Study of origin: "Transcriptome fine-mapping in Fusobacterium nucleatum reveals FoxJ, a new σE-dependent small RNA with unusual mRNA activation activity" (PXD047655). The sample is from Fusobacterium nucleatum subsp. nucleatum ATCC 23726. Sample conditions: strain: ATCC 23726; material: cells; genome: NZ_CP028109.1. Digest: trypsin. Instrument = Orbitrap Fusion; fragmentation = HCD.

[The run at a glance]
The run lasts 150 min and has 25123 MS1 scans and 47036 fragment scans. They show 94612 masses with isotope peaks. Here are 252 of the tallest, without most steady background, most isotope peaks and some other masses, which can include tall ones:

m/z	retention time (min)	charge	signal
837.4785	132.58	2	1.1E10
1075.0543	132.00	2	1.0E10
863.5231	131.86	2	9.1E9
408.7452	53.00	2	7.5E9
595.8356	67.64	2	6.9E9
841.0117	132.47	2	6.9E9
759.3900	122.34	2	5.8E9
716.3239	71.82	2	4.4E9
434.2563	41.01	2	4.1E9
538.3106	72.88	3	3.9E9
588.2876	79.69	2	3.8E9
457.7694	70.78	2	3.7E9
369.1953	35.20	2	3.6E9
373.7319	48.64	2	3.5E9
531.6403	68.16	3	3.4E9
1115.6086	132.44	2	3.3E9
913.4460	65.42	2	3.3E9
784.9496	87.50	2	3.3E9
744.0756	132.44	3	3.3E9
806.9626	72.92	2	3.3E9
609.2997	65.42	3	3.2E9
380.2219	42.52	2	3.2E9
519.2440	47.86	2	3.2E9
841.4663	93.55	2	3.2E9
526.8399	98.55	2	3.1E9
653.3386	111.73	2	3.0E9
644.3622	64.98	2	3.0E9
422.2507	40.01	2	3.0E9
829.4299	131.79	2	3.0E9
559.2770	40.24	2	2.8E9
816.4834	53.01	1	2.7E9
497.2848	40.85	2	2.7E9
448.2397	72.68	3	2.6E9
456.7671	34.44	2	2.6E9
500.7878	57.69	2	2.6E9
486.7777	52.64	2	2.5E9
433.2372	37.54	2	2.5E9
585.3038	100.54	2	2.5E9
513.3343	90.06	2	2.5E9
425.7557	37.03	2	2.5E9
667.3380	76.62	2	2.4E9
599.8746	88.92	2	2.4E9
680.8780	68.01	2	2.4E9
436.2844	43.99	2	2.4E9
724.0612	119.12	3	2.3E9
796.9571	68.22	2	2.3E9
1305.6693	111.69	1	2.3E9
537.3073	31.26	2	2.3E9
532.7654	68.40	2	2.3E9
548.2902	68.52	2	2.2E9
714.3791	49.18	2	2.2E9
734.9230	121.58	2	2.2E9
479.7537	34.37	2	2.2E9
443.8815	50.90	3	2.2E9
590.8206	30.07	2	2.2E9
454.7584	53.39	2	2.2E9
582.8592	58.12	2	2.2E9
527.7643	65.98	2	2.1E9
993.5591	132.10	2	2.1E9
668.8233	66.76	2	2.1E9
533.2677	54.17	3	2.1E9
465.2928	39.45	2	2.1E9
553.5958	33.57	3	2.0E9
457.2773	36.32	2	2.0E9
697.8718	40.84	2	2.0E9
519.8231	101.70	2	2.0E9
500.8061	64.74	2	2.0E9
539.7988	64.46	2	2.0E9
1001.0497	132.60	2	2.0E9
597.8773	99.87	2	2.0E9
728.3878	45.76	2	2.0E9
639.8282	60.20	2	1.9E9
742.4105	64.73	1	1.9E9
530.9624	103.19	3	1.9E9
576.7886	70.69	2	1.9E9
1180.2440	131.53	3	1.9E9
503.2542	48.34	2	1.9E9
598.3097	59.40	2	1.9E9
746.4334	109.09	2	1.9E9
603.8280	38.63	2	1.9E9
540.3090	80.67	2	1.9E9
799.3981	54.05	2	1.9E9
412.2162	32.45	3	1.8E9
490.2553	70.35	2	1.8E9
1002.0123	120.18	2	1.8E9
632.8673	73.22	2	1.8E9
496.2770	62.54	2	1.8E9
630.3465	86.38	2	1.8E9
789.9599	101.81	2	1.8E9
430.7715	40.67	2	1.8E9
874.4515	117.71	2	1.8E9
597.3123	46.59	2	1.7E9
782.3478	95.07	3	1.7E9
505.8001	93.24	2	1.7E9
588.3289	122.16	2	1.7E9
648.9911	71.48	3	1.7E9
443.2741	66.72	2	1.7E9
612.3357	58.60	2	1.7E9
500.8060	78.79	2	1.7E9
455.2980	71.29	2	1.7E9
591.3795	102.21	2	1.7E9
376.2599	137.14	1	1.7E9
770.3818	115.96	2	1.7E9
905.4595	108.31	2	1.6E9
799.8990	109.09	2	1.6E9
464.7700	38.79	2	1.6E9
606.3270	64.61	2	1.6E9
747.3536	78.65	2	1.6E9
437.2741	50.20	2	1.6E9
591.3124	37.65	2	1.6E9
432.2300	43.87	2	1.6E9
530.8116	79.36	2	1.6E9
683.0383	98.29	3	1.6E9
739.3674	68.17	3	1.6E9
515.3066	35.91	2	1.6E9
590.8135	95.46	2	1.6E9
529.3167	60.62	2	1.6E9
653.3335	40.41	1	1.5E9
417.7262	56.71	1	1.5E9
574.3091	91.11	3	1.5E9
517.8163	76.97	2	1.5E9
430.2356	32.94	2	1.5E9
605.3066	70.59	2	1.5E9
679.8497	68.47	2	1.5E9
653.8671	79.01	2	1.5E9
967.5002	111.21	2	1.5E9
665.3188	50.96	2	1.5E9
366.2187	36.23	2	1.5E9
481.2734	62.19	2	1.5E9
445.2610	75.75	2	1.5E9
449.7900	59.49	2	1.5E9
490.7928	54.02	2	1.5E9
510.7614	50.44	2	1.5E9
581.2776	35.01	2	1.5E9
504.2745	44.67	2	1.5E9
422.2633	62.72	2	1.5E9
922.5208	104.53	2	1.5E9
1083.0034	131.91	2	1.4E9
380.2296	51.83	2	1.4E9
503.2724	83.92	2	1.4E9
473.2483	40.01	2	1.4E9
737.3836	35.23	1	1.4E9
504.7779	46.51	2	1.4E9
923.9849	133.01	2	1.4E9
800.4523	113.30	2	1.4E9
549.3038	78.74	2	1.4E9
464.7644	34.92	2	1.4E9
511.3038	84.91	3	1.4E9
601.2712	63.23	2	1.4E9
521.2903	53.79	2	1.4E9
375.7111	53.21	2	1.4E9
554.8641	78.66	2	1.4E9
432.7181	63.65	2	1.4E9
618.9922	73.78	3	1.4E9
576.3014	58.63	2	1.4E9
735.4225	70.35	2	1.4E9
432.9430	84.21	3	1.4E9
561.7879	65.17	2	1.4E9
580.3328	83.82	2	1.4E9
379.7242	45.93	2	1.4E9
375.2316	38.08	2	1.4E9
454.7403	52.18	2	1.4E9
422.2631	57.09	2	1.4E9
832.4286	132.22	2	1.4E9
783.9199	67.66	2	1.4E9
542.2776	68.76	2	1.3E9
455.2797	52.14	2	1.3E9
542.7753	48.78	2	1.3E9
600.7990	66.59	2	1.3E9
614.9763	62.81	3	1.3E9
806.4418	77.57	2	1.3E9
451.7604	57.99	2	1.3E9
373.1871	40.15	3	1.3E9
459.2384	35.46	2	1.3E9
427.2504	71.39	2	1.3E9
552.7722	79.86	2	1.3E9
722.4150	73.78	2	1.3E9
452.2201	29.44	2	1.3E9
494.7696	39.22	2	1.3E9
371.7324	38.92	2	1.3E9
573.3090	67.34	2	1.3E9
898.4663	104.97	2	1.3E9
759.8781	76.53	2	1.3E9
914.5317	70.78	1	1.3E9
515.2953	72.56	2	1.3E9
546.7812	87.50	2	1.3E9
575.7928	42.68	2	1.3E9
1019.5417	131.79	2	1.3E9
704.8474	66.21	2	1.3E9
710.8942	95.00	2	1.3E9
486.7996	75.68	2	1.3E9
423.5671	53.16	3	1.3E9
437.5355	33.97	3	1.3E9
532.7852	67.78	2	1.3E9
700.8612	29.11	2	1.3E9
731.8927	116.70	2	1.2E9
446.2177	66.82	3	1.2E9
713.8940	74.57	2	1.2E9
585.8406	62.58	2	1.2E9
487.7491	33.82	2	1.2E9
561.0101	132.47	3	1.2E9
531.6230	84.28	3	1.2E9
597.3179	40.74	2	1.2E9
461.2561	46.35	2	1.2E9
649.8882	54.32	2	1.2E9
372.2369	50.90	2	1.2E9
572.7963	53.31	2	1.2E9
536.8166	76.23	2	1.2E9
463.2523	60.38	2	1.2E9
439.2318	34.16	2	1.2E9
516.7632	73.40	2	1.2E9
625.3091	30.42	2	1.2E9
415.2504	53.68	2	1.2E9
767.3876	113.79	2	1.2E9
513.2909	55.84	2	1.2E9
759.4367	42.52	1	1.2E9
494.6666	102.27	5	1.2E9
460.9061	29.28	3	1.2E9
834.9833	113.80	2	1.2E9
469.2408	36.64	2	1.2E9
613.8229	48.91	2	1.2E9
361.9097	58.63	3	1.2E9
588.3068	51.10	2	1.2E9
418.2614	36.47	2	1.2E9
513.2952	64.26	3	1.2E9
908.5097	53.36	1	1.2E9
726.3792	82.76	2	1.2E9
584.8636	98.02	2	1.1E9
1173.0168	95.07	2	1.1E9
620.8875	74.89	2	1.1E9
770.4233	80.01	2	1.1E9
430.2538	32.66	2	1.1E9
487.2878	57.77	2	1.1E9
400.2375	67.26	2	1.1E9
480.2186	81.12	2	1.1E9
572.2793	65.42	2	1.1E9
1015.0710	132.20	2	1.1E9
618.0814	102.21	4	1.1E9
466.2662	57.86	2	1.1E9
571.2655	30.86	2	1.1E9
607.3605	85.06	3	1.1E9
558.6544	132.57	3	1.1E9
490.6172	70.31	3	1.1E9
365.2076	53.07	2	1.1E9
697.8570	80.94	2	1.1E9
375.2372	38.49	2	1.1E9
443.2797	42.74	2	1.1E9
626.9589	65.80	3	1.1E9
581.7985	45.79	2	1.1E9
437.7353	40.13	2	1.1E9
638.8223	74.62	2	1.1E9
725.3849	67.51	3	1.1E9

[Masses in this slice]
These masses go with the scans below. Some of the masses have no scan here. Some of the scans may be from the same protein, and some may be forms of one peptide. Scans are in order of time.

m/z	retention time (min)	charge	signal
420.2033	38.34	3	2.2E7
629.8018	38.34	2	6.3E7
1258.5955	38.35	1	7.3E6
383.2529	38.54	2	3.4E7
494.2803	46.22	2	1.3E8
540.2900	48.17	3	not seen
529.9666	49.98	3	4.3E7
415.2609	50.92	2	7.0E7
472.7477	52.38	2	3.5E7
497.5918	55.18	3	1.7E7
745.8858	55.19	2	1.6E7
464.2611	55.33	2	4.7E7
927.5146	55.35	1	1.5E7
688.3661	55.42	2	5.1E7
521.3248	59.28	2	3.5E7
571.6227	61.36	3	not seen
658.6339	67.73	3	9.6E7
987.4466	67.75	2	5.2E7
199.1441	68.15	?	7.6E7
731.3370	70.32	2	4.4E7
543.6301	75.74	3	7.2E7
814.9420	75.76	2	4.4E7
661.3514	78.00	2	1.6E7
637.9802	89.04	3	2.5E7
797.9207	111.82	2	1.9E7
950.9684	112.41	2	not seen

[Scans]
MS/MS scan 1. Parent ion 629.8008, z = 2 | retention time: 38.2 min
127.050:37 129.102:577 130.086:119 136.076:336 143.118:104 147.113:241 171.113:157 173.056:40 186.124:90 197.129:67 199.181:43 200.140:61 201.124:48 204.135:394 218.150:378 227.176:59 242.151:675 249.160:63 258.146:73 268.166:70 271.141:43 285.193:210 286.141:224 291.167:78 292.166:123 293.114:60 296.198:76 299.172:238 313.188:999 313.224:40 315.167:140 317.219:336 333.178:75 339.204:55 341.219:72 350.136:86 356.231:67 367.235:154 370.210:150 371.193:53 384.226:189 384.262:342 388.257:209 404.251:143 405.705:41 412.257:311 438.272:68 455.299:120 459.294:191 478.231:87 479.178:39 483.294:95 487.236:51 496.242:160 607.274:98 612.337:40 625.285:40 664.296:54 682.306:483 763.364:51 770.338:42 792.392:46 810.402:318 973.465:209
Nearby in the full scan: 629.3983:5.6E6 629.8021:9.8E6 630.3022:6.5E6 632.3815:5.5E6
Peak labels:
- y1-H2O, 129.10
- y1-NH3, 130.09
- imm. Y, 136.08
- y1, 147.11
- b2, 173.06
- y2-H2O, 186.12
- y2, 204.14
- a3, 258.15
- b3, 286.14
- y3-H2O, 315.17
- y3, 333.18
- internal GEY, 350.14
- y7++, 405.71
- y4-H2O, 478.23
- internal GEYE, 479.18
- y8++, 487.24
- y4, 496.24
- y5-H2O, 607.27
- y5, 625.29
- y6-H2O, 664.30
- y6, 682.31
- b7, 763.36
- y7-H2O, 792.39
- y7, 810.40
- y8, 973.47
Ranked matches:
#1 GDIYKGEYEGK [very high, 99%]
From: Methionine--tRNA ligase (metG, Q8RE57)

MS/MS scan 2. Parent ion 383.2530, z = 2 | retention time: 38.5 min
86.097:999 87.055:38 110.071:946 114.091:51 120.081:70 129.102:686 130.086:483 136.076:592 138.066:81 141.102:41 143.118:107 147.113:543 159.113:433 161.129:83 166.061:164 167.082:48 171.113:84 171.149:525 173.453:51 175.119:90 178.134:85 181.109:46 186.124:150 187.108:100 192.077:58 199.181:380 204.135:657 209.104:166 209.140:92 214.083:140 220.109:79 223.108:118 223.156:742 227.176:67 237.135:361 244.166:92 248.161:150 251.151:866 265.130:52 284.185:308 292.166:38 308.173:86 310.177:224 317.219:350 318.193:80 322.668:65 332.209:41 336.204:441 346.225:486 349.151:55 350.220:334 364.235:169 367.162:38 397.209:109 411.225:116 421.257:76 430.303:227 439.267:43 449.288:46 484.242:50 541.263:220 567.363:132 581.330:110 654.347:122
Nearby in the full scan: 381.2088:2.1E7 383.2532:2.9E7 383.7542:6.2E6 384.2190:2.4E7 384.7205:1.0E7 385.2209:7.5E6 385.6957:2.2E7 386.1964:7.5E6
Peak labels:
- imm. L/I, 86.10
- imm. H, 110.07
- y1-H2O, 129.10
- y1-NH3, 130.09
- internal IG-CO, 143.12
- y1, 147.11
- internal IG, 171.11
- a2, 171.15
- y2-H2O, 186.12
- y2-NH3, 187.11
- y2, 204.14
- internal VH-CO, 209.14
- internal HL-CO, 223.16
- internal VH, 237.14
- internal HL, 251.15
- y5++, 284.19
- y3, 317.22
- b3-H2O, 318.19
- b3, 336.20
- internal VHL, 350.22
- internal HLI, 364.24
- internal HLIG, 421.26
- y4, 430.30
- b4, 449.29
- y5, 567.36
Ranked matches:
#1 VVHLIGK [very high, 99%]
From: Methionine--tRNA ligase (metG, Q8RE57)
Likely interfering peptide: ILGSSYK (2+), giving b2 227.18, y2 310.18, y3 397.21, y4 484.24, y5 541.26, y6 654.35

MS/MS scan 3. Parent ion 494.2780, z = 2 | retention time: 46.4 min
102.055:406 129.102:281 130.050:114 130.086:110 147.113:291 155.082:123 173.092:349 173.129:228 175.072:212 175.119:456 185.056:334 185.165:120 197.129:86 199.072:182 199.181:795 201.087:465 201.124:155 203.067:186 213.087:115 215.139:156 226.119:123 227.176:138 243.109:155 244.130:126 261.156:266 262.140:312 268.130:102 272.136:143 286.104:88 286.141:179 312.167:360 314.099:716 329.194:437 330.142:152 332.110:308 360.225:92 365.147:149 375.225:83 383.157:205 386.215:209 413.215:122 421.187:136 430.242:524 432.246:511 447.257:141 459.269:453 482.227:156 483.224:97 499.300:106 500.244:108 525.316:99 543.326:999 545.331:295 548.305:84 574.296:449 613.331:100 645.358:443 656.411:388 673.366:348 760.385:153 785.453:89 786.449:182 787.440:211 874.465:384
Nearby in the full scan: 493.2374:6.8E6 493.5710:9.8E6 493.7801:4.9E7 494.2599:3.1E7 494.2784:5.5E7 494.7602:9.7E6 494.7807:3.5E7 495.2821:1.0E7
Peak labels:
- y1-H2O, 129.10
- y1-NH3, 130.09
- y1, 147.11
- a2, 173.13
- b2, 201.12
- y2-H2O, 244.13
- y2, 262.14
- y3, 375.23
- y4, 432.25
- y5, 545.33
- b6, 613.33
- y7, 787.44
- y8, 874.47
Ranked matches:
#1 ISNQLGIDK [very high, 99%]
From: Methionine--tRNA ligase (metG, Q8RE57)
Likely interfering peptide: DSEIITPGR (2+), giving y1 175.12, b2 203.07, y3 329.19, b3 332.11, y4 430.24, y5 543.33, y6 656.41, y7 785.45

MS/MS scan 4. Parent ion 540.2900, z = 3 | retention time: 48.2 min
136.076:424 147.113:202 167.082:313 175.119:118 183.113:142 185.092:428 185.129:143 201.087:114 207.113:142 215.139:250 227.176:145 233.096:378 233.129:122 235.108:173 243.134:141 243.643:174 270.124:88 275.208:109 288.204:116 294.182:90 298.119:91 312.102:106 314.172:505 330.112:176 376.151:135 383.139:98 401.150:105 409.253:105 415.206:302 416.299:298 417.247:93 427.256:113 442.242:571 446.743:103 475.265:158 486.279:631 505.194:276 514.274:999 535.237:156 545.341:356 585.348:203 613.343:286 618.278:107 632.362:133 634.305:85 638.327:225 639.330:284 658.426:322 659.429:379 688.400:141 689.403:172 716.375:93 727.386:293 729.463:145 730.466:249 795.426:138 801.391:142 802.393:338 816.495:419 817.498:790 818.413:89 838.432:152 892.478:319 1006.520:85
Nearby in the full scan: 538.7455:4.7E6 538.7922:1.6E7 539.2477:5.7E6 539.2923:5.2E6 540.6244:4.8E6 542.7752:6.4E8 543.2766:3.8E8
Peak labels:
- imm. Y, 136.08
- y1, 147.11
- y2, 275.21
- internal PYD, 376.15
- b4, 415.21
- y7++, 446.74
- a5, 486.28
- internal PYDE, 505.19
- b5, 514.27
- a6, 585.35
- b6, 613.34
- internal PYDEI, 618.28
- y5, 632.36
- b7, 727.39
- y6, 795.43
- y7, 892.48
- y8, 1006.52
Ranked matches:
#1 SRGNVVNPYDEIKK [very high, 99%]
From: Methionine--tRNA ligase (metG, Q8RE57)
Likely interfering peptide: EMSALEIRK (2+), giving y3 416.30, y4 545.34, y5 658.43, y6 729.46, y7 816.50

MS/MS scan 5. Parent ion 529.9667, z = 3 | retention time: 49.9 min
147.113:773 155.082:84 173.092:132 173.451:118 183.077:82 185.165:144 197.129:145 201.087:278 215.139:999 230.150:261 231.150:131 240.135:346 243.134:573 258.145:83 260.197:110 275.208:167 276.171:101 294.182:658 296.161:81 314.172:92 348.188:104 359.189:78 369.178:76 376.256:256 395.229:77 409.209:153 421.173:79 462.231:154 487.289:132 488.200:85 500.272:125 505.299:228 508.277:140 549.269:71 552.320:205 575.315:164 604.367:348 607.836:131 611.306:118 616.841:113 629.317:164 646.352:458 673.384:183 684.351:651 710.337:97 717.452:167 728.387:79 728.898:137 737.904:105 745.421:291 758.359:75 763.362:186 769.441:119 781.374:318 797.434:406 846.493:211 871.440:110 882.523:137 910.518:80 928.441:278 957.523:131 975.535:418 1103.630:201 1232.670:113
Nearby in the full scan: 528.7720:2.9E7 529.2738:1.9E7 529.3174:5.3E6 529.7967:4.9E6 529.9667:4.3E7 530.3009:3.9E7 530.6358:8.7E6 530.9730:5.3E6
Peak labels:
- y1, 147.11
- a2, 215.14
- internal TK, 230.15
- internal EK-H2O, 240.14
- b2, 243.13
- internal EK, 258.15
- y2, 275.21
- y3, 376.26
- y4-H2O, 487.29
- internal EIEK, 500.27
- y4, 505.30
- y9++, 552.32
- y5, 604.37
- y10-H2O++, 607.84
- y10++, 616.84
- y11++, 673.38
- y6, 717.45
- y12-H2O++, 728.90
- y12++, 737.90
- y7, 846.49
- b7, 871.44
- y8-H2O, 957.52
- y8, 975.54
- y9, 1103.63
- y10, 1232.67
Ranked matches:
#1 IEIEKEEIVETKK [very high, 99%]
From: Methionine--tRNA ligase (metG, Q8RE57)
Likely interfering peptide: EAIVALNSNK (2+), giving b2 201.09, b3 314.17, y3 348.19, y4 462.23, y5 575.32, y6 646.35, y7 745.42

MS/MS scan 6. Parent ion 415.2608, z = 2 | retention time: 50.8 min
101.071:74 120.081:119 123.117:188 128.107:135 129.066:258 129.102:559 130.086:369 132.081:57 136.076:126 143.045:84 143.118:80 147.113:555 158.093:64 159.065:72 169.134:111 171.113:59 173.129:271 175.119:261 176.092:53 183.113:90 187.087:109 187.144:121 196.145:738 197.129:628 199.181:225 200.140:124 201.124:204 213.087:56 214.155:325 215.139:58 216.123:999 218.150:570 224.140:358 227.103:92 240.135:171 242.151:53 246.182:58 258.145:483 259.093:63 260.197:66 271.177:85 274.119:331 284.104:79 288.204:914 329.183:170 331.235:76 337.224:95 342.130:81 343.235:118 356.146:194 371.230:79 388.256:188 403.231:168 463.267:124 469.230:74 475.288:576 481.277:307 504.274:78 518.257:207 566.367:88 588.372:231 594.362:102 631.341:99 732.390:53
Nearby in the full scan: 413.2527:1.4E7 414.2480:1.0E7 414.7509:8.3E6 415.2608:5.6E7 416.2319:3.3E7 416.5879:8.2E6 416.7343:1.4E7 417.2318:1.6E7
Peak labels:
- a1, 101.07
- y1-H2O, 129.10
- y1-NH3, 130.09
- y1, 147.11
- y2-H2O, 200.14
- y2-NH3, 201.12
- a2, 214.16
- y2, 218.15
- b2-H2O, 224.14
- internal ISG-H2O, 240.14
- b2, 242.15
- internal ISG, 258.15
- internal SGLA, 329.18
- y3, 331.24
- b3-H2O, 337.22
- y4-NH3, 371.23
- y4, 388.26
- y5, 475.29
- b5-H2O, 481.28
- y6, 588.37
- b6-H2O, 594.36
Ranked matches:
#1 QIISGLAK [very high, 99%]
From: Methionine--tRNA ligase (metG, Q8RE57)

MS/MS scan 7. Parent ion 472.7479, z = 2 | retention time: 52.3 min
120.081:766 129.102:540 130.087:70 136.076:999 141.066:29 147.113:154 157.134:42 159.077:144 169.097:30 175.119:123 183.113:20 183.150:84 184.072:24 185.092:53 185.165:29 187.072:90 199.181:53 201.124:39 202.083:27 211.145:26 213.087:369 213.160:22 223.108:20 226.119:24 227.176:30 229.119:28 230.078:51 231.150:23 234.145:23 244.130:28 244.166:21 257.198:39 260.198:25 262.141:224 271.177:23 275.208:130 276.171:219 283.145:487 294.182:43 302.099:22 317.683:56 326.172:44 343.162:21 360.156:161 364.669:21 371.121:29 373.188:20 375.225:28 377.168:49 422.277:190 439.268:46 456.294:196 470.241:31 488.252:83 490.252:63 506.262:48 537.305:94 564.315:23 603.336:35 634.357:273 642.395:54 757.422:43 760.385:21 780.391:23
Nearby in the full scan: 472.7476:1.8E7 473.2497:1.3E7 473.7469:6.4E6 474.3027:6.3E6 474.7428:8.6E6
Peak labels:
- imm. F, 120.08
- y1-H2O, 129.10
- y1-NH3, 130.09
- imm. Y, 136.08
- y1, 147.11
- internal PD-CO, 185.09
- internal PD, 213.09
- y2-H2O, 257.20
- y2, 275.21
- internal FK, 276.17
- a2, 283.15
- y5++, 317.68
- internal PDF, 360.16
- y3, 422.28
- internal PDFK, 488.25
- y4, 537.31
- y5, 634.36
- y6-NH3, 780.39
Ranked matches:
#1 FYPDFKK [high, 85%]
From: Methionine--tRNA ligase (metG, Q8RE57)
Likely interfering peptide: DADSVPALR (2+), giving y1 175.12, b2 187.07, b3 302.10, y4 456.29, y6 642.40, y7 757.42

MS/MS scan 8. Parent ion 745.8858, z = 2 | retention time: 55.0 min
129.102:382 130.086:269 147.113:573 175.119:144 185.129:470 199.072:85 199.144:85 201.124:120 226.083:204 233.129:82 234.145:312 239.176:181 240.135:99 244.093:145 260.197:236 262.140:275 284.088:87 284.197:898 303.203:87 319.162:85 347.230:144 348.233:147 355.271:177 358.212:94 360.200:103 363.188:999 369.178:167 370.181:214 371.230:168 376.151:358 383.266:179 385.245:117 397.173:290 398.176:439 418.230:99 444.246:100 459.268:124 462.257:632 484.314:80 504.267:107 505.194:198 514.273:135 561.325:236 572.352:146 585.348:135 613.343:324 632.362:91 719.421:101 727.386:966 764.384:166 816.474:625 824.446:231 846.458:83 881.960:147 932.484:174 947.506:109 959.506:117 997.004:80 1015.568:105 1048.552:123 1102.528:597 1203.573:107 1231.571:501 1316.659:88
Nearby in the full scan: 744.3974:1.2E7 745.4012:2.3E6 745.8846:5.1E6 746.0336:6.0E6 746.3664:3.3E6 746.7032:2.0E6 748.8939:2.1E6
Compared with scan 4, the neutral mass is about 128.09 Da lighter. Shared peaks include scan 4's b5, b6, b7 and y1. Moved by the same mass: scan 4's y5 to 504.27 (y4 here), y7 to 764.38 (y6 here).
Peak labels:
- y1-H2O, 129.10
- y1-NH3, 130.09
- y1, 147.11
- y2, 260.20
- y3-H2O, 371.23
- internal PYD, 376.15
- b4-NH3, 398.18
- y4, 504.27
- internal PYDE, 505.19
- b5, 514.27
- a6, 585.35
- b6, 613.34
- b7, 727.39
- y6, 764.38
- b8, 824.45
- b10, 1102.53
- a11, 1203.57
- b11, 1231.57
Ranked matches:
#1 SRGNVVNPYDEIK [very high, 99%]
From: Methionine--tRNA ligase (metG, Q8RE57)

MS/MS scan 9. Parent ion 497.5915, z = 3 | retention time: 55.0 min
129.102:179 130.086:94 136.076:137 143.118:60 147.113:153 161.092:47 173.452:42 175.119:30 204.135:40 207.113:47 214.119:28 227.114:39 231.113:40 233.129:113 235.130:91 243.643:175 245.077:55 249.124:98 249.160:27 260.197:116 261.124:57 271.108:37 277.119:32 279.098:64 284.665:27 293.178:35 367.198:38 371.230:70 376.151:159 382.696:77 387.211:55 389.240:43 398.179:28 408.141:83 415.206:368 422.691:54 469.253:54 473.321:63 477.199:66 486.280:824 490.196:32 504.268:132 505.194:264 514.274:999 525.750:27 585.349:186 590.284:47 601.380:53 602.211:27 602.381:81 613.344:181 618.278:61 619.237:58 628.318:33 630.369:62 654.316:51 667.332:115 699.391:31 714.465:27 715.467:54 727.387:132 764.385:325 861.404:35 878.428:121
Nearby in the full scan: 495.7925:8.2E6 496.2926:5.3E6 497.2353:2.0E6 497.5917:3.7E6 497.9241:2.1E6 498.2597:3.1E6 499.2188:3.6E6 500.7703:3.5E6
The same neutral mass as scan 8, in a different charge state and at about the same time. Recurring here: that scan's b5, b6, b7, y1, y2, y4 and y6.
Peak labels:
- y1-H2O, 129.10
- y1-NH3, 130.09
- imm. Y, 136.08
- y1, 147.11
- internal NV, 214.12
- b2-NH3, 227.11
- internal PY-CO, 233.13
- internal DE, 245.08
- b5-NH3++, 249.12
- y2, 260.20
- internal PY, 261.12
- internal YD, 279.10
- y3-H2O, 371.23
- internal PYD, 376.15
- y6++, 382.70
- a4, 387.21
- y3, 389.24
- b4-NH3, 398.18
- internal YDE, 408.14
- b4, 415.21
- a5, 486.28
- internal NPYD, 490.20
- y4, 504.27
- internal PYDE, 505.19
- b5, 514.27
- a6, 585.35
- b6, 613.34
- internal PYDEI, 618.28
- y5, 667.33
- a7, 699.39
- b7, 727.39
- y6, 764.39
- y7-NH3, 861.40
- y7, 878.43
Ranked matches:
#1 SRGNVVNPYDEIK [very high, 99%]
From: Methionine--tRNA ligase (metG, Q8RE57)

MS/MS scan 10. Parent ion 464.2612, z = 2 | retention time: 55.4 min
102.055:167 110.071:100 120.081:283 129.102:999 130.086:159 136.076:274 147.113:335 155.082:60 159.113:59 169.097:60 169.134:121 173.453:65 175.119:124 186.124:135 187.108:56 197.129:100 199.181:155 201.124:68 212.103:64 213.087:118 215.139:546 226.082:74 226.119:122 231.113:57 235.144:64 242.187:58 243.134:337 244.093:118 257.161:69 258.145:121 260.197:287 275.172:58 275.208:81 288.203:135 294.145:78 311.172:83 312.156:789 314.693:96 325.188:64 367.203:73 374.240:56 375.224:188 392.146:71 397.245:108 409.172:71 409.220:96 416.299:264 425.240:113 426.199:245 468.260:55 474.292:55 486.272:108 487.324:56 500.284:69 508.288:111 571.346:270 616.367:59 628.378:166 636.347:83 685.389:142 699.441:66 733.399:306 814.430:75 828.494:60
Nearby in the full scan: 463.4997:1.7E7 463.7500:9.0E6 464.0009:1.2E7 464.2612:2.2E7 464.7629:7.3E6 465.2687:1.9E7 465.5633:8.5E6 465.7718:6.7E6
Peak labels:
- imm. E, 102.06
- y1-H2O, 129.10
- y1-NH3, 130.09
- y1, 147.11
- a2, 215.14
- y2-H2O, 242.19
- b2, 243.13
- y2, 260.20
- internal NPV, 311.17
- internal PVD, 312.16
- y3, 375.22
- internal PVDI, 425.24
- internal NPVD, 426.20
- y4, 474.29
- y5, 571.35
- y6, 685.39
- y7, 814.43
Ranked matches:
#1 IENPVDIK [very high, 99%]
From: Methionine--tRNA ligase (metG, Q8RE57)

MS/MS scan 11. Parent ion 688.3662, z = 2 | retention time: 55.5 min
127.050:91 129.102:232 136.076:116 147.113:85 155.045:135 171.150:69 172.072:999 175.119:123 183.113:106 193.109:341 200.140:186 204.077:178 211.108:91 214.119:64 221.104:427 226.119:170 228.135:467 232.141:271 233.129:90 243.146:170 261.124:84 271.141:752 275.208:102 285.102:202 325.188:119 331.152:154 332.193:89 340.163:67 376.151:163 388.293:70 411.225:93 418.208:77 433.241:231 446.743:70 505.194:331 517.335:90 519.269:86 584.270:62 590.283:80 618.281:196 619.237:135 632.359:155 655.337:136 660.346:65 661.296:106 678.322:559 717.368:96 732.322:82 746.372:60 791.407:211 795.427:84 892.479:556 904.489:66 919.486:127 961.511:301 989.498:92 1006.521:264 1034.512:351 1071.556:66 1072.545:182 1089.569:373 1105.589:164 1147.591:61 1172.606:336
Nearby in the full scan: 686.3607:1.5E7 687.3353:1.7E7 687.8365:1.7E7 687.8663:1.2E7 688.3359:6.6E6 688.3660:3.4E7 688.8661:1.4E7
Relative to scan 4, the neutral mass is about 243.13 Da lighter. Shared peaks include that scan's y1, y2, y5, y6, y7, y7++ and y8. Moved by the same mass: scan 4's b4 to 172.07 (b2 here), b5 to 271.14 (b3 here).
Peak labels:
- y1-H2O, 129.10
- imm. Y, 136.08
- y1, 147.11
- b2-NH3, 155.05
- b2, 172.07
- a3, 243.15
- b3, 271.14
- y2, 275.21
- internal PYD, 376.15
- y3, 388.29
- y7++, 446.74
- internal PYDE, 505.19
- y4, 517.34
- internal PYDEI, 618.28
- y5, 632.36
- internal PYDEIK, 746.37
- y6, 795.43
- y7, 892.48
- y8-NH3, 989.50
- y8, 1006.52
- y9, 1105.59
Ranked matches:
#1 GNVVNPYDEIKK [very high, 99%]
From: Methionine--tRNA ligase (metG, Q8RE57)
Likely interfering peptide: HM(+15.99)QGLLPYGEGR (2+), giving y1 175.12, y2 232.14, b2 285.10, y4 418.21, y6 678.32, y7 791.41, y8 904.49, y9 961.51, y10 1089.57

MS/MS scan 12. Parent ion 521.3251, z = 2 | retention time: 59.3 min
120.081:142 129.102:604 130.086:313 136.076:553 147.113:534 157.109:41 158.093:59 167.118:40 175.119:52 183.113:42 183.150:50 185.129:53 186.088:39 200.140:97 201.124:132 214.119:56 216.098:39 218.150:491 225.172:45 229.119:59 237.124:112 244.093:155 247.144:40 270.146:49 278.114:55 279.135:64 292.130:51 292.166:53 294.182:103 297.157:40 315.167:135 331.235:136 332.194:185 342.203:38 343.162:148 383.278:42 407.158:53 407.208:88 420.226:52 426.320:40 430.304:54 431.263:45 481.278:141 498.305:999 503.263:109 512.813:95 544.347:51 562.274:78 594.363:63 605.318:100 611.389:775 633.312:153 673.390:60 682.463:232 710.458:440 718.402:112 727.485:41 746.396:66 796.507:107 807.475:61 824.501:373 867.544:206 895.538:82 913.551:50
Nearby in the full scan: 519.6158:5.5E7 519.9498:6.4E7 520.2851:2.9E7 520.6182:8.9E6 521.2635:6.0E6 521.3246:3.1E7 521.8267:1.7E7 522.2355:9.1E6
Peak labels:
- y1-H2O, 129.10
- y1-NH3, 130.09
- y1, 147.11
- internal NA-CO, 158.09
- internal NA, 186.09
- y2-H2O, 200.14
- y2-NH3, 201.12
- internal VN, 214.12
- y2, 218.15
- internal LD, 229.12
- y3-NH3, 315.17
- y3, 332.19
- internal ILD, 342.20
- b3, 383.28
- y4, 431.26
- b4-NH3, 481.28
- b4, 498.31
- prec-NH3++, 512.81
- y5, 544.35
- b5-NH3, 594.36
- b5, 611.39
- a6, 682.46
- b6, 710.46
- a7, 796.51
- b7-NH3, 807.48
- b7, 824.50
- a8, 867.54
- b8, 895.54
Ranked matches:
#1 RILDIVNAK [very high, 99%]
From: Methionine--tRNA ligase (metG, Q8RE57)

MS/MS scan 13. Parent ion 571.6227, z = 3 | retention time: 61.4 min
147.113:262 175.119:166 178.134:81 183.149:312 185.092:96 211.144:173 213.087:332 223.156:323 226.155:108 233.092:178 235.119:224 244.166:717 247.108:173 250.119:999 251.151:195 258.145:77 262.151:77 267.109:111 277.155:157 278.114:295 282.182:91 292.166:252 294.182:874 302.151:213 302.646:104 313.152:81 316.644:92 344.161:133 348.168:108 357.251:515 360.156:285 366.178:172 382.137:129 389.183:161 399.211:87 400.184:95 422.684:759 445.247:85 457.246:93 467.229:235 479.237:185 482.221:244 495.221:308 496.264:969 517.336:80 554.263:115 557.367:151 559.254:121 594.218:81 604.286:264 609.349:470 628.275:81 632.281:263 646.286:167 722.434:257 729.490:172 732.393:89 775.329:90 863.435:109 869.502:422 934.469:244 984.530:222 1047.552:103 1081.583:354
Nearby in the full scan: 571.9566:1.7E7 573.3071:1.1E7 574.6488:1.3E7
Peak labels:
- y1, 175.12
- a2, 223.16
- b2, 251.15
- y2, 262.15
- b5++, 316.64
- b3-H2O, 348.17
- internal PDF, 360.16
- b3, 366.18
- internal DEH, 382.14
- y3, 399.21
- b7++, 422.68
- a4, 467.23
- y4-NH3, 479.24
- b4, 495.22
- y4, 496.26
- a5, 604.29
- y5, 609.35
- b5, 632.28
- y6, 722.43
- y7, 869.50
- y8, 984.53
- y9, 1081.58
Ranked matches:
#1 HIDEHPDFILPHSR [very high, 99%]
From: Methionine--tRNA ligase (metG, Q8RE57)

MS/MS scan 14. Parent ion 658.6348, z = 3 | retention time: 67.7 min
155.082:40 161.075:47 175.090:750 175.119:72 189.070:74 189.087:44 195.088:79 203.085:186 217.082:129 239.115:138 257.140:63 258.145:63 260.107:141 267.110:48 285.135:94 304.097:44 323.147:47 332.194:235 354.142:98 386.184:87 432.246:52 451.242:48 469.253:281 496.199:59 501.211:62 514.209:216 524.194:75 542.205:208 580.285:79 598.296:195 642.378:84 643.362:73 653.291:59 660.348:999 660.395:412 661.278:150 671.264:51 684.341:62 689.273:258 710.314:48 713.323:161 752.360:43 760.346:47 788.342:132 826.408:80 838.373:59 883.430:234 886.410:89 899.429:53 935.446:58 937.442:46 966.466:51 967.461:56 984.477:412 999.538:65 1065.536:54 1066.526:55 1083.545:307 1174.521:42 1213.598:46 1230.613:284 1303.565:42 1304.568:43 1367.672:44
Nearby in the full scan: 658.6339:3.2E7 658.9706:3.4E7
Peak labels:
- internal MG-CO, 161.08
- a2, 175.09
- internal MG, 189.07
- internal DT-CO, 189.09
- internal HG, 195.09
- b2, 203.09
- internal DT, 217.08
- internal TH, 239.12
- internal HF-CO, 257.14
- y2-NH3, 258.15
- b3, 260.11
- internal EH, 267.11
- internal HF, 285.14
- internal GMD, 304.10
- internal HGQ, 323.15
- y3, 332.19
- internal DTH, 354.14
- internal THF, 386.18
- y4-H2O, 451.24
- y4, 469.25
- internal DTHF, 501.21
- y5-H2O, 580.29
- y5, 598.30
- y12++, 684.34
- y6, 713.32
- y7, 826.41
- y8, 883.43
- y16++, 886.41
- y9-H2O, 966.47
- y9, 984.48
- y10-H2O, 1065.54
- y10-NH3, 1066.53
- y10, 1083.55
- y11-NH3, 1213.60
- y11, 1230.61
- y12, 1367.67
Ranked matches:
#1 AMGMDTHFVTGLDEHGQK [very high, 99%]
From: Methionine--tRNA ligase (metG, Q8RE57)

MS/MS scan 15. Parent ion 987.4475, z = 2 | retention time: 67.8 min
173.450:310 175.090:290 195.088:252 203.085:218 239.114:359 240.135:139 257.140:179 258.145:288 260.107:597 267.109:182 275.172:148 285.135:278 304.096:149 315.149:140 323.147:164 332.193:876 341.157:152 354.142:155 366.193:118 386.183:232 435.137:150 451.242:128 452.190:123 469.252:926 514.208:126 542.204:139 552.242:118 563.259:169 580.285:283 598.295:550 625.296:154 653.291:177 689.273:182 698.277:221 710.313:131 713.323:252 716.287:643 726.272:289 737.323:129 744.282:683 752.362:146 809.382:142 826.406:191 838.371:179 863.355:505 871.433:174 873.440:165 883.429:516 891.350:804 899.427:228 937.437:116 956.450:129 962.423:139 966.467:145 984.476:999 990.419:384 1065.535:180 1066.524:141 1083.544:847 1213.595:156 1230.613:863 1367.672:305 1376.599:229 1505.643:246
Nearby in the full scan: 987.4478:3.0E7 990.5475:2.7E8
Same neutral mass as scan 14, at another charge and at about the same time. Recurring here: that scan's y5, y6, y7, y8, y9, y10, y11 and y12.
Peak labels:
- a2, 175.09
- internal HG, 195.09
- b2, 203.09
- internal TH, 239.11
- internal HF-CO, 257.14
- y2-NH3, 258.15
- b3, 260.11
- internal EH, 267.11
- y2, 275.17
- internal HF, 285.14
- internal GMD, 304.10
- internal HGQ, 323.15
- y3, 332.19
- internal DTH, 354.14
- internal THF, 386.18
- internal MGMD, 435.14
- y4-H2O, 451.24
- internal EHGQ, 452.19
- y4, 469.25
- y5-H2O, 580.29
- y5, 598.30
- y6, 713.32
- a7, 716.29
- b7-H2O, 726.27
- b7, 744.28
- y7-NH3, 809.38
- y7, 826.41
- a8, 863.36
- y8, 883.43
- b8, 891.35
- a9, 962.42
- y9-H2O, 966.47
- y9, 984.48
- b9, 990.42
- y10-H2O, 1065.54
- y10-NH3, 1066.52
- y10, 1083.54
- y11-NH3, 1213.60
- y11, 1230.61
- y12, 1367.67
- b13, 1376.60
- b14, 1505.64
Ranked matches:
#1 AMGMDTHFVTGLDEHGQK [very high, 99%]
From: Methionine--tRNA ligase (metG, Q8RE57)

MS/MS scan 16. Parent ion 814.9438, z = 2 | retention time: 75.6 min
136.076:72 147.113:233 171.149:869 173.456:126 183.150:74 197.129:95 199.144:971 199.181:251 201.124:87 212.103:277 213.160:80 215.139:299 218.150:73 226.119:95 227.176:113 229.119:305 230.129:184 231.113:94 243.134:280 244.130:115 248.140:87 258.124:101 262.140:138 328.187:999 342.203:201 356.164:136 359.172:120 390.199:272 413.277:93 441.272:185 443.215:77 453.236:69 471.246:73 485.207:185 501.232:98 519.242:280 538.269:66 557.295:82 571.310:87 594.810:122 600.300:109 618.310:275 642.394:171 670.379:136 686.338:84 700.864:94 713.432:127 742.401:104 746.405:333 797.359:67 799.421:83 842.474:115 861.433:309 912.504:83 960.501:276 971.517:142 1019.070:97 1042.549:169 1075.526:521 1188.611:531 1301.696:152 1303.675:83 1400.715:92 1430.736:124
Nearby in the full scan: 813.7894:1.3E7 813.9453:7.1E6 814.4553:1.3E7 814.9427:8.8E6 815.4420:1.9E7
Peak labels:
- y1, 147.11
- a2, 171.15
- b2, 199.14
- internal IL-CO, 199.18
- internal VE-CO, 201.12
- internal EI-CO, 215.14
- internal IL, 227.18
- internal VE, 229.12
- internal EI, 243.13
- y2-H2O, 244.13
- y2, 262.14
- b3, 328.19
- internal VEI, 342.20
- y4, 390.20
- a4, 413.28
- b4, 441.27
- internal LDVD, 443.22
- internal EILD, 471.25
- y5-H2O, 501.23
- y5, 519.24
- y10++, 538.27
- y11++, 594.81
- y6-H2O, 600.30
- y6, 618.31
- y7, 746.41
- y8, 861.43
- y9, 960.50
- y10, 1075.53
- y11, 1188.61
- y12, 1301.70
- y13, 1430.74
Ranked matches:
#1 VVEILDVDKVEGADK [very high, 99%]
From: Methionine--tRNA ligase (metG, Q8RE57)

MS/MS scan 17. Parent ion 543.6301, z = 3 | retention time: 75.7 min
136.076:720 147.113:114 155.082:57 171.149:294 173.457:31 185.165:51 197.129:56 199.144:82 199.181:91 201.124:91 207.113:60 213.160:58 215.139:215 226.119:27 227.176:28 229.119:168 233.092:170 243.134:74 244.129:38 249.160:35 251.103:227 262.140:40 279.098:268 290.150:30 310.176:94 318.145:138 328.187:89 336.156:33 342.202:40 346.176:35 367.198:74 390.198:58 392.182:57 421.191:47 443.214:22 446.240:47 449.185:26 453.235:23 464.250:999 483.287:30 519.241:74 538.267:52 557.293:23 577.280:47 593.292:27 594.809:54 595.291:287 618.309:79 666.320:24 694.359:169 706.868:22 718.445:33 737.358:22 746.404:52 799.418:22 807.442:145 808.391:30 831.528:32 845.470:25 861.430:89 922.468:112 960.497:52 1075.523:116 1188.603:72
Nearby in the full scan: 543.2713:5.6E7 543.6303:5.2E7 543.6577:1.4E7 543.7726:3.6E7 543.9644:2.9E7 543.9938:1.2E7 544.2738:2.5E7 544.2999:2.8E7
The same neutral mass as scan 16, in a different charge state and at about the same time. Recurring here: scan 16's y6, y7, y8, y9, y10, y10++, y11 and y11++.
Peak labels:
- y1, 147.11
- a2, 171.15
- b2, 199.14
- y2-H2O, 244.13
- y2, 262.14
- b3-H2O, 310.18
- b3, 328.19
- internal VEI, 342.20
- y4, 390.20
- internal LDVD, 443.21
- y5, 519.24
- y10++, 538.27
- y11++, 594.81
- y6, 618.31
- y13-H2O++, 706.87
- y7, 746.40
- y8, 861.43
- y9, 960.50
- y10, 1075.52
- y11, 1188.60
Ranked matches:
#1 VVEILDVDKVEGADK [very high, 99%]
From: Methionine--tRNA ligase (metG, Q8RE57)

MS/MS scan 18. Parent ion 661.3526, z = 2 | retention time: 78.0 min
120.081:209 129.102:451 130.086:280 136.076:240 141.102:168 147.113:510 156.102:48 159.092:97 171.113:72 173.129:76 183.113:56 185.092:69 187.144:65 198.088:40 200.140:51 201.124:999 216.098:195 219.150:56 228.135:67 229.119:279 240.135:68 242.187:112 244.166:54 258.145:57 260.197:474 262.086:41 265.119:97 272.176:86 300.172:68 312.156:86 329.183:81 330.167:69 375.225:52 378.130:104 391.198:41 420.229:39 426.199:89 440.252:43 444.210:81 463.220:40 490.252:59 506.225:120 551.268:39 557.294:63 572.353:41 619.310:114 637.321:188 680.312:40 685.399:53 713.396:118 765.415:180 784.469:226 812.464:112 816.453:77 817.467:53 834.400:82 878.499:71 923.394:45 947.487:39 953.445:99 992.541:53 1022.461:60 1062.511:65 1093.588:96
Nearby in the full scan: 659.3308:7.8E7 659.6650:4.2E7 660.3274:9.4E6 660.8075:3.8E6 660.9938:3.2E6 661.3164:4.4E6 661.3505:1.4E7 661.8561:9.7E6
Peak labels:
- imm. F, 120.08
- y1-H2O, 129.10
- y1-NH3, 130.09
- y1, 147.11
- internal TN-H2O, 198.09
- internal NL-CO, 200.14
- a2, 201.12
- internal TN, 216.10
- internal NL, 228.14
- b2, 229.12
- y2-H2O, 242.19
- y2, 260.20
- b3-H2O, 312.16
- internal ITN, 329.18
- b3, 330.17
- y3, 375.23
- internal FDD, 378.13
- internal KFD, 391.20
- b4-H2O, 426.20
- b4, 444.21
- y4, 490.25
- internal KFDD, 506.23
- b5, 557.29
- y5-H2O, 619.31
- y5, 637.32
- y6, 765.42
- y7, 878.50
- b8, 947.49
- y8, 992.54
- b9, 1062.51
- y9, 1093.59
Ranked matches:
#1 DITNLKFDDIK [low, 50%]
#2 DITNIKFDDIK [low, 50%]
These differ only by I and L, which have the same mass.
From: Methionine--tRNA ligase (metG, Q8RE57)

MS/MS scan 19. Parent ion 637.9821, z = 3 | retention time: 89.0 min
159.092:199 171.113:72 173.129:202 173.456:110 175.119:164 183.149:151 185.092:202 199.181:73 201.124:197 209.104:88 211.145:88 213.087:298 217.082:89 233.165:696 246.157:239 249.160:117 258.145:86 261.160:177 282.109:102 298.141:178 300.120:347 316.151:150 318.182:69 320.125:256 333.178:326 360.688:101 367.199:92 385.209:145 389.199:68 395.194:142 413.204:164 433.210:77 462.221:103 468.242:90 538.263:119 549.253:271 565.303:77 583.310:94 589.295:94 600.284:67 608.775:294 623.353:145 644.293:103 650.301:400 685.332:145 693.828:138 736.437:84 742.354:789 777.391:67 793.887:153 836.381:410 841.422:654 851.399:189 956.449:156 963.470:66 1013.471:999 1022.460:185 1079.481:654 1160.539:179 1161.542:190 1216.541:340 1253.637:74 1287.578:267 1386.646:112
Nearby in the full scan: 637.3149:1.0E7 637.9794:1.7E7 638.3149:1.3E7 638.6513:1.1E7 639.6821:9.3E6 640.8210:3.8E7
Peak labels:
- imm. W, 159.09
- a2, 183.15
- b2, 211.15
- y2-H2O, 258.15
- internal PDS-H2O, 282.11
- internal PDS, 300.12
- y3-NH3, 316.15
- y3, 333.18
- a4, 385.21
- b4-H2O, 395.19
- b4, 413.20
- y4, 462.22
- y5, 549.25
- internal PDSIVA, 583.31
- y16+++, 600.28
- y10++, 608.78
- y11++, 644.29
- y6, 650.30
- y12++, 693.83
- y14++, 793.89
- y7, 836.38
- y15++, 851.40
- y8, 1022.46
- y9, 1079.48
- y10, 1216.54
- y11, 1287.58
- y12, 1386.65
Ranked matches:
#1 LPDSIVAHGWWTSEGEK [very high, 99%]
From: Methionine--tRNA ligase (metG, Q8RE57)
Likely interfering peptide: LFGDVGFYEAR (2+), giving y1 175.12, y2 246.16, b2 261.16, b3 318.18, b4 433.21, y4 538.26, b6 589.30, y5 685.33, y6 742.35, y7 841.42, y8 956.45, y9 1013.47, y10 1160.54

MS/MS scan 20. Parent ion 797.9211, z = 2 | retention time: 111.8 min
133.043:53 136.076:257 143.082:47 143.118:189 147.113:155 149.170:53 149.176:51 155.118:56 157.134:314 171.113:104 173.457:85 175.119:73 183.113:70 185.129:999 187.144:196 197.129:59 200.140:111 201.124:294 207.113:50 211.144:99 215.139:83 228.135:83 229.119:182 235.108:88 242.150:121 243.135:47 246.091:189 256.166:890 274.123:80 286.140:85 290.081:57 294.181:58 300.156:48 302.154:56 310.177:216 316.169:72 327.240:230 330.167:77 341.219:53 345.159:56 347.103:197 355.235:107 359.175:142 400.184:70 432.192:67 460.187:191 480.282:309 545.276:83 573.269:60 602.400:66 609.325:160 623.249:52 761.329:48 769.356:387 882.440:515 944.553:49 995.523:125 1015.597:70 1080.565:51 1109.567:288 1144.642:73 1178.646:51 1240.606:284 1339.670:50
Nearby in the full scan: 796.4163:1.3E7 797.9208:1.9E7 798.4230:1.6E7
Peak labels:
- imm. C(cam), 133.04
- imm. Y, 136.08
- internal AA, 143.08
- internal AV-CO, 143.12
- y1, 147.11
- a2, 157.13
- internal AV, 171.11
- b2, 185.13
- internal NI-CO, 200.14
- internal NI, 228.14
- internal AAV, 242.15
- internal MN, 246.09
- b3, 256.17
- internal LC(+57.02), 274.12
- internal C(+57.02)E, 290.08
- internal EGL, 300.16
- internal AVM, 302.15
- y2, 310.18
- a4, 327.24
- internal NIL, 341.22
- internal VMN, 345.16
- internal C(+57.02)EG, 347.10
- b4, 355.24
- internal MNI, 359.18
- internal LC(+57.02)EG, 460.19
- y4, 480.28
- y5, 609.33
- y6, 769.36
- y7, 882.44
- y8, 995.52
- y9, 1109.57
- y10, 1240.61
- y11, 1339.67
Ranked matches:
#1 LAAVMNILC(+57.02)EGLYK [very high, 99%]
From: Methionine--tRNA ligase (metG, Q8RE57)

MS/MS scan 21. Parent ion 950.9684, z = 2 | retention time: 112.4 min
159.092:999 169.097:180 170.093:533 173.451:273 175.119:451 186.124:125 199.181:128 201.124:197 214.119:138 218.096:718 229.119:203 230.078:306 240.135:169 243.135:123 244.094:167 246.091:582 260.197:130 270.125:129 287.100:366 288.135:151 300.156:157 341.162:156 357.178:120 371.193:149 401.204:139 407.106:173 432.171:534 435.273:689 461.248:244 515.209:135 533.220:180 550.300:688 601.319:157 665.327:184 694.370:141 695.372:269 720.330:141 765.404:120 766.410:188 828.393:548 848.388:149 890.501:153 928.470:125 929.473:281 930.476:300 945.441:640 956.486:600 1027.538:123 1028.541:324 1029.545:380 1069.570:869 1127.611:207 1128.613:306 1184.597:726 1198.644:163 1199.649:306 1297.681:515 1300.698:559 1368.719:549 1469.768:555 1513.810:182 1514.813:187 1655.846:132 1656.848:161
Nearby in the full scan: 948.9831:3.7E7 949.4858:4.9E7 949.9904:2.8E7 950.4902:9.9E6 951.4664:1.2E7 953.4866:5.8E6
Peak labels:
- imm. W, 159.09
- y1, 175.12
- internal LD-CO, 201.12
- a2, 218.10
- internal LD, 229.12
- b2, 246.09
- internal WT-H2O, 270.13
- internal WT, 288.14
- internal ALD, 300.16
- internal TALD, 401.20
- b3, 432.17
- y3, 435.27
- b4-H2O, 515.21
- b4, 533.22
- y4, 550.30
- y5, 665.33
- y6, 828.39
- y7, 956.49
- y8, 1069.57
- y9, 1184.60
- y10, 1297.68
- y11, 1368.72
- y12, 1469.77
- y13, 1655.85
- y13 isotope, 1656.85
Ranked matches:
#1 NMWTALDIKYDDFIR [very high, 99%]
From: a variant or close relative of Methionine--tRNA ligase (metG, Q8RE57)

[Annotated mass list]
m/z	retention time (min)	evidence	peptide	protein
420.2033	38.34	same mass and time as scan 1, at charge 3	GDIYKGEYEGK	metG
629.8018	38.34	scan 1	GDIYKGEYEGK	metG
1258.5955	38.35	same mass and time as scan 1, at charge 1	GDIYKGEYEGK	metG
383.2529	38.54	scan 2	VVHLIGK	metG
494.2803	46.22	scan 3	ISNQLGIDK	metG
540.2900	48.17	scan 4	SRGNVVNPYDEIKK	metG
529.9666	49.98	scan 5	IEIEKEEIVETKK	metG
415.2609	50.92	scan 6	QIISGLAK	metG
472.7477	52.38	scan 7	FYPDFKK	metG
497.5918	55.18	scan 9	SRGNVVNPYDEIK	metG
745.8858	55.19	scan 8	SRGNVVNPYDEIK	metG
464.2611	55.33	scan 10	IENPVDIK	metG
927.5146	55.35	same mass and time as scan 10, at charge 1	IENPVDIK	metG
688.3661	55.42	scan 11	GNVVNPYDEIKK	metG
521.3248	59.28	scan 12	RILDIVNAK	metG
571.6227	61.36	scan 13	HIDEHPDFILPHSR	metG
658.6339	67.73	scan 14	AMGMDTHFVTGLDEHGQK	metG
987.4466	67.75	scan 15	AMGMDTHFVTGLDEHGQK	metG
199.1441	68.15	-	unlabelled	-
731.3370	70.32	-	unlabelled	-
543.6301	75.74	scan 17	VVEILDVDKVEGADK	metG
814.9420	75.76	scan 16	VVEILDVDKVEGADK	metG
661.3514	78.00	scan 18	DITNLKFDDIK (I or L uncertain)	metG
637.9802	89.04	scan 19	LPDSIVAHGWWTSEGEK	metG
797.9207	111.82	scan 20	LAAVMNILC(+57.02)EGLYK	metG
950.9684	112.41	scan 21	NMWTALDIKYDDFIR	a variant or close relative of metG

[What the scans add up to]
- Scans 1, 2, 3, 4, 5, 6, 7, 8, 9, 10, 11, 12, 13, 14, 15, 16, 17, 18, 19, 20 and 21: 18 peptides of Methionine--tRNA ligase (metG, Q8RE57) or of its close relatives.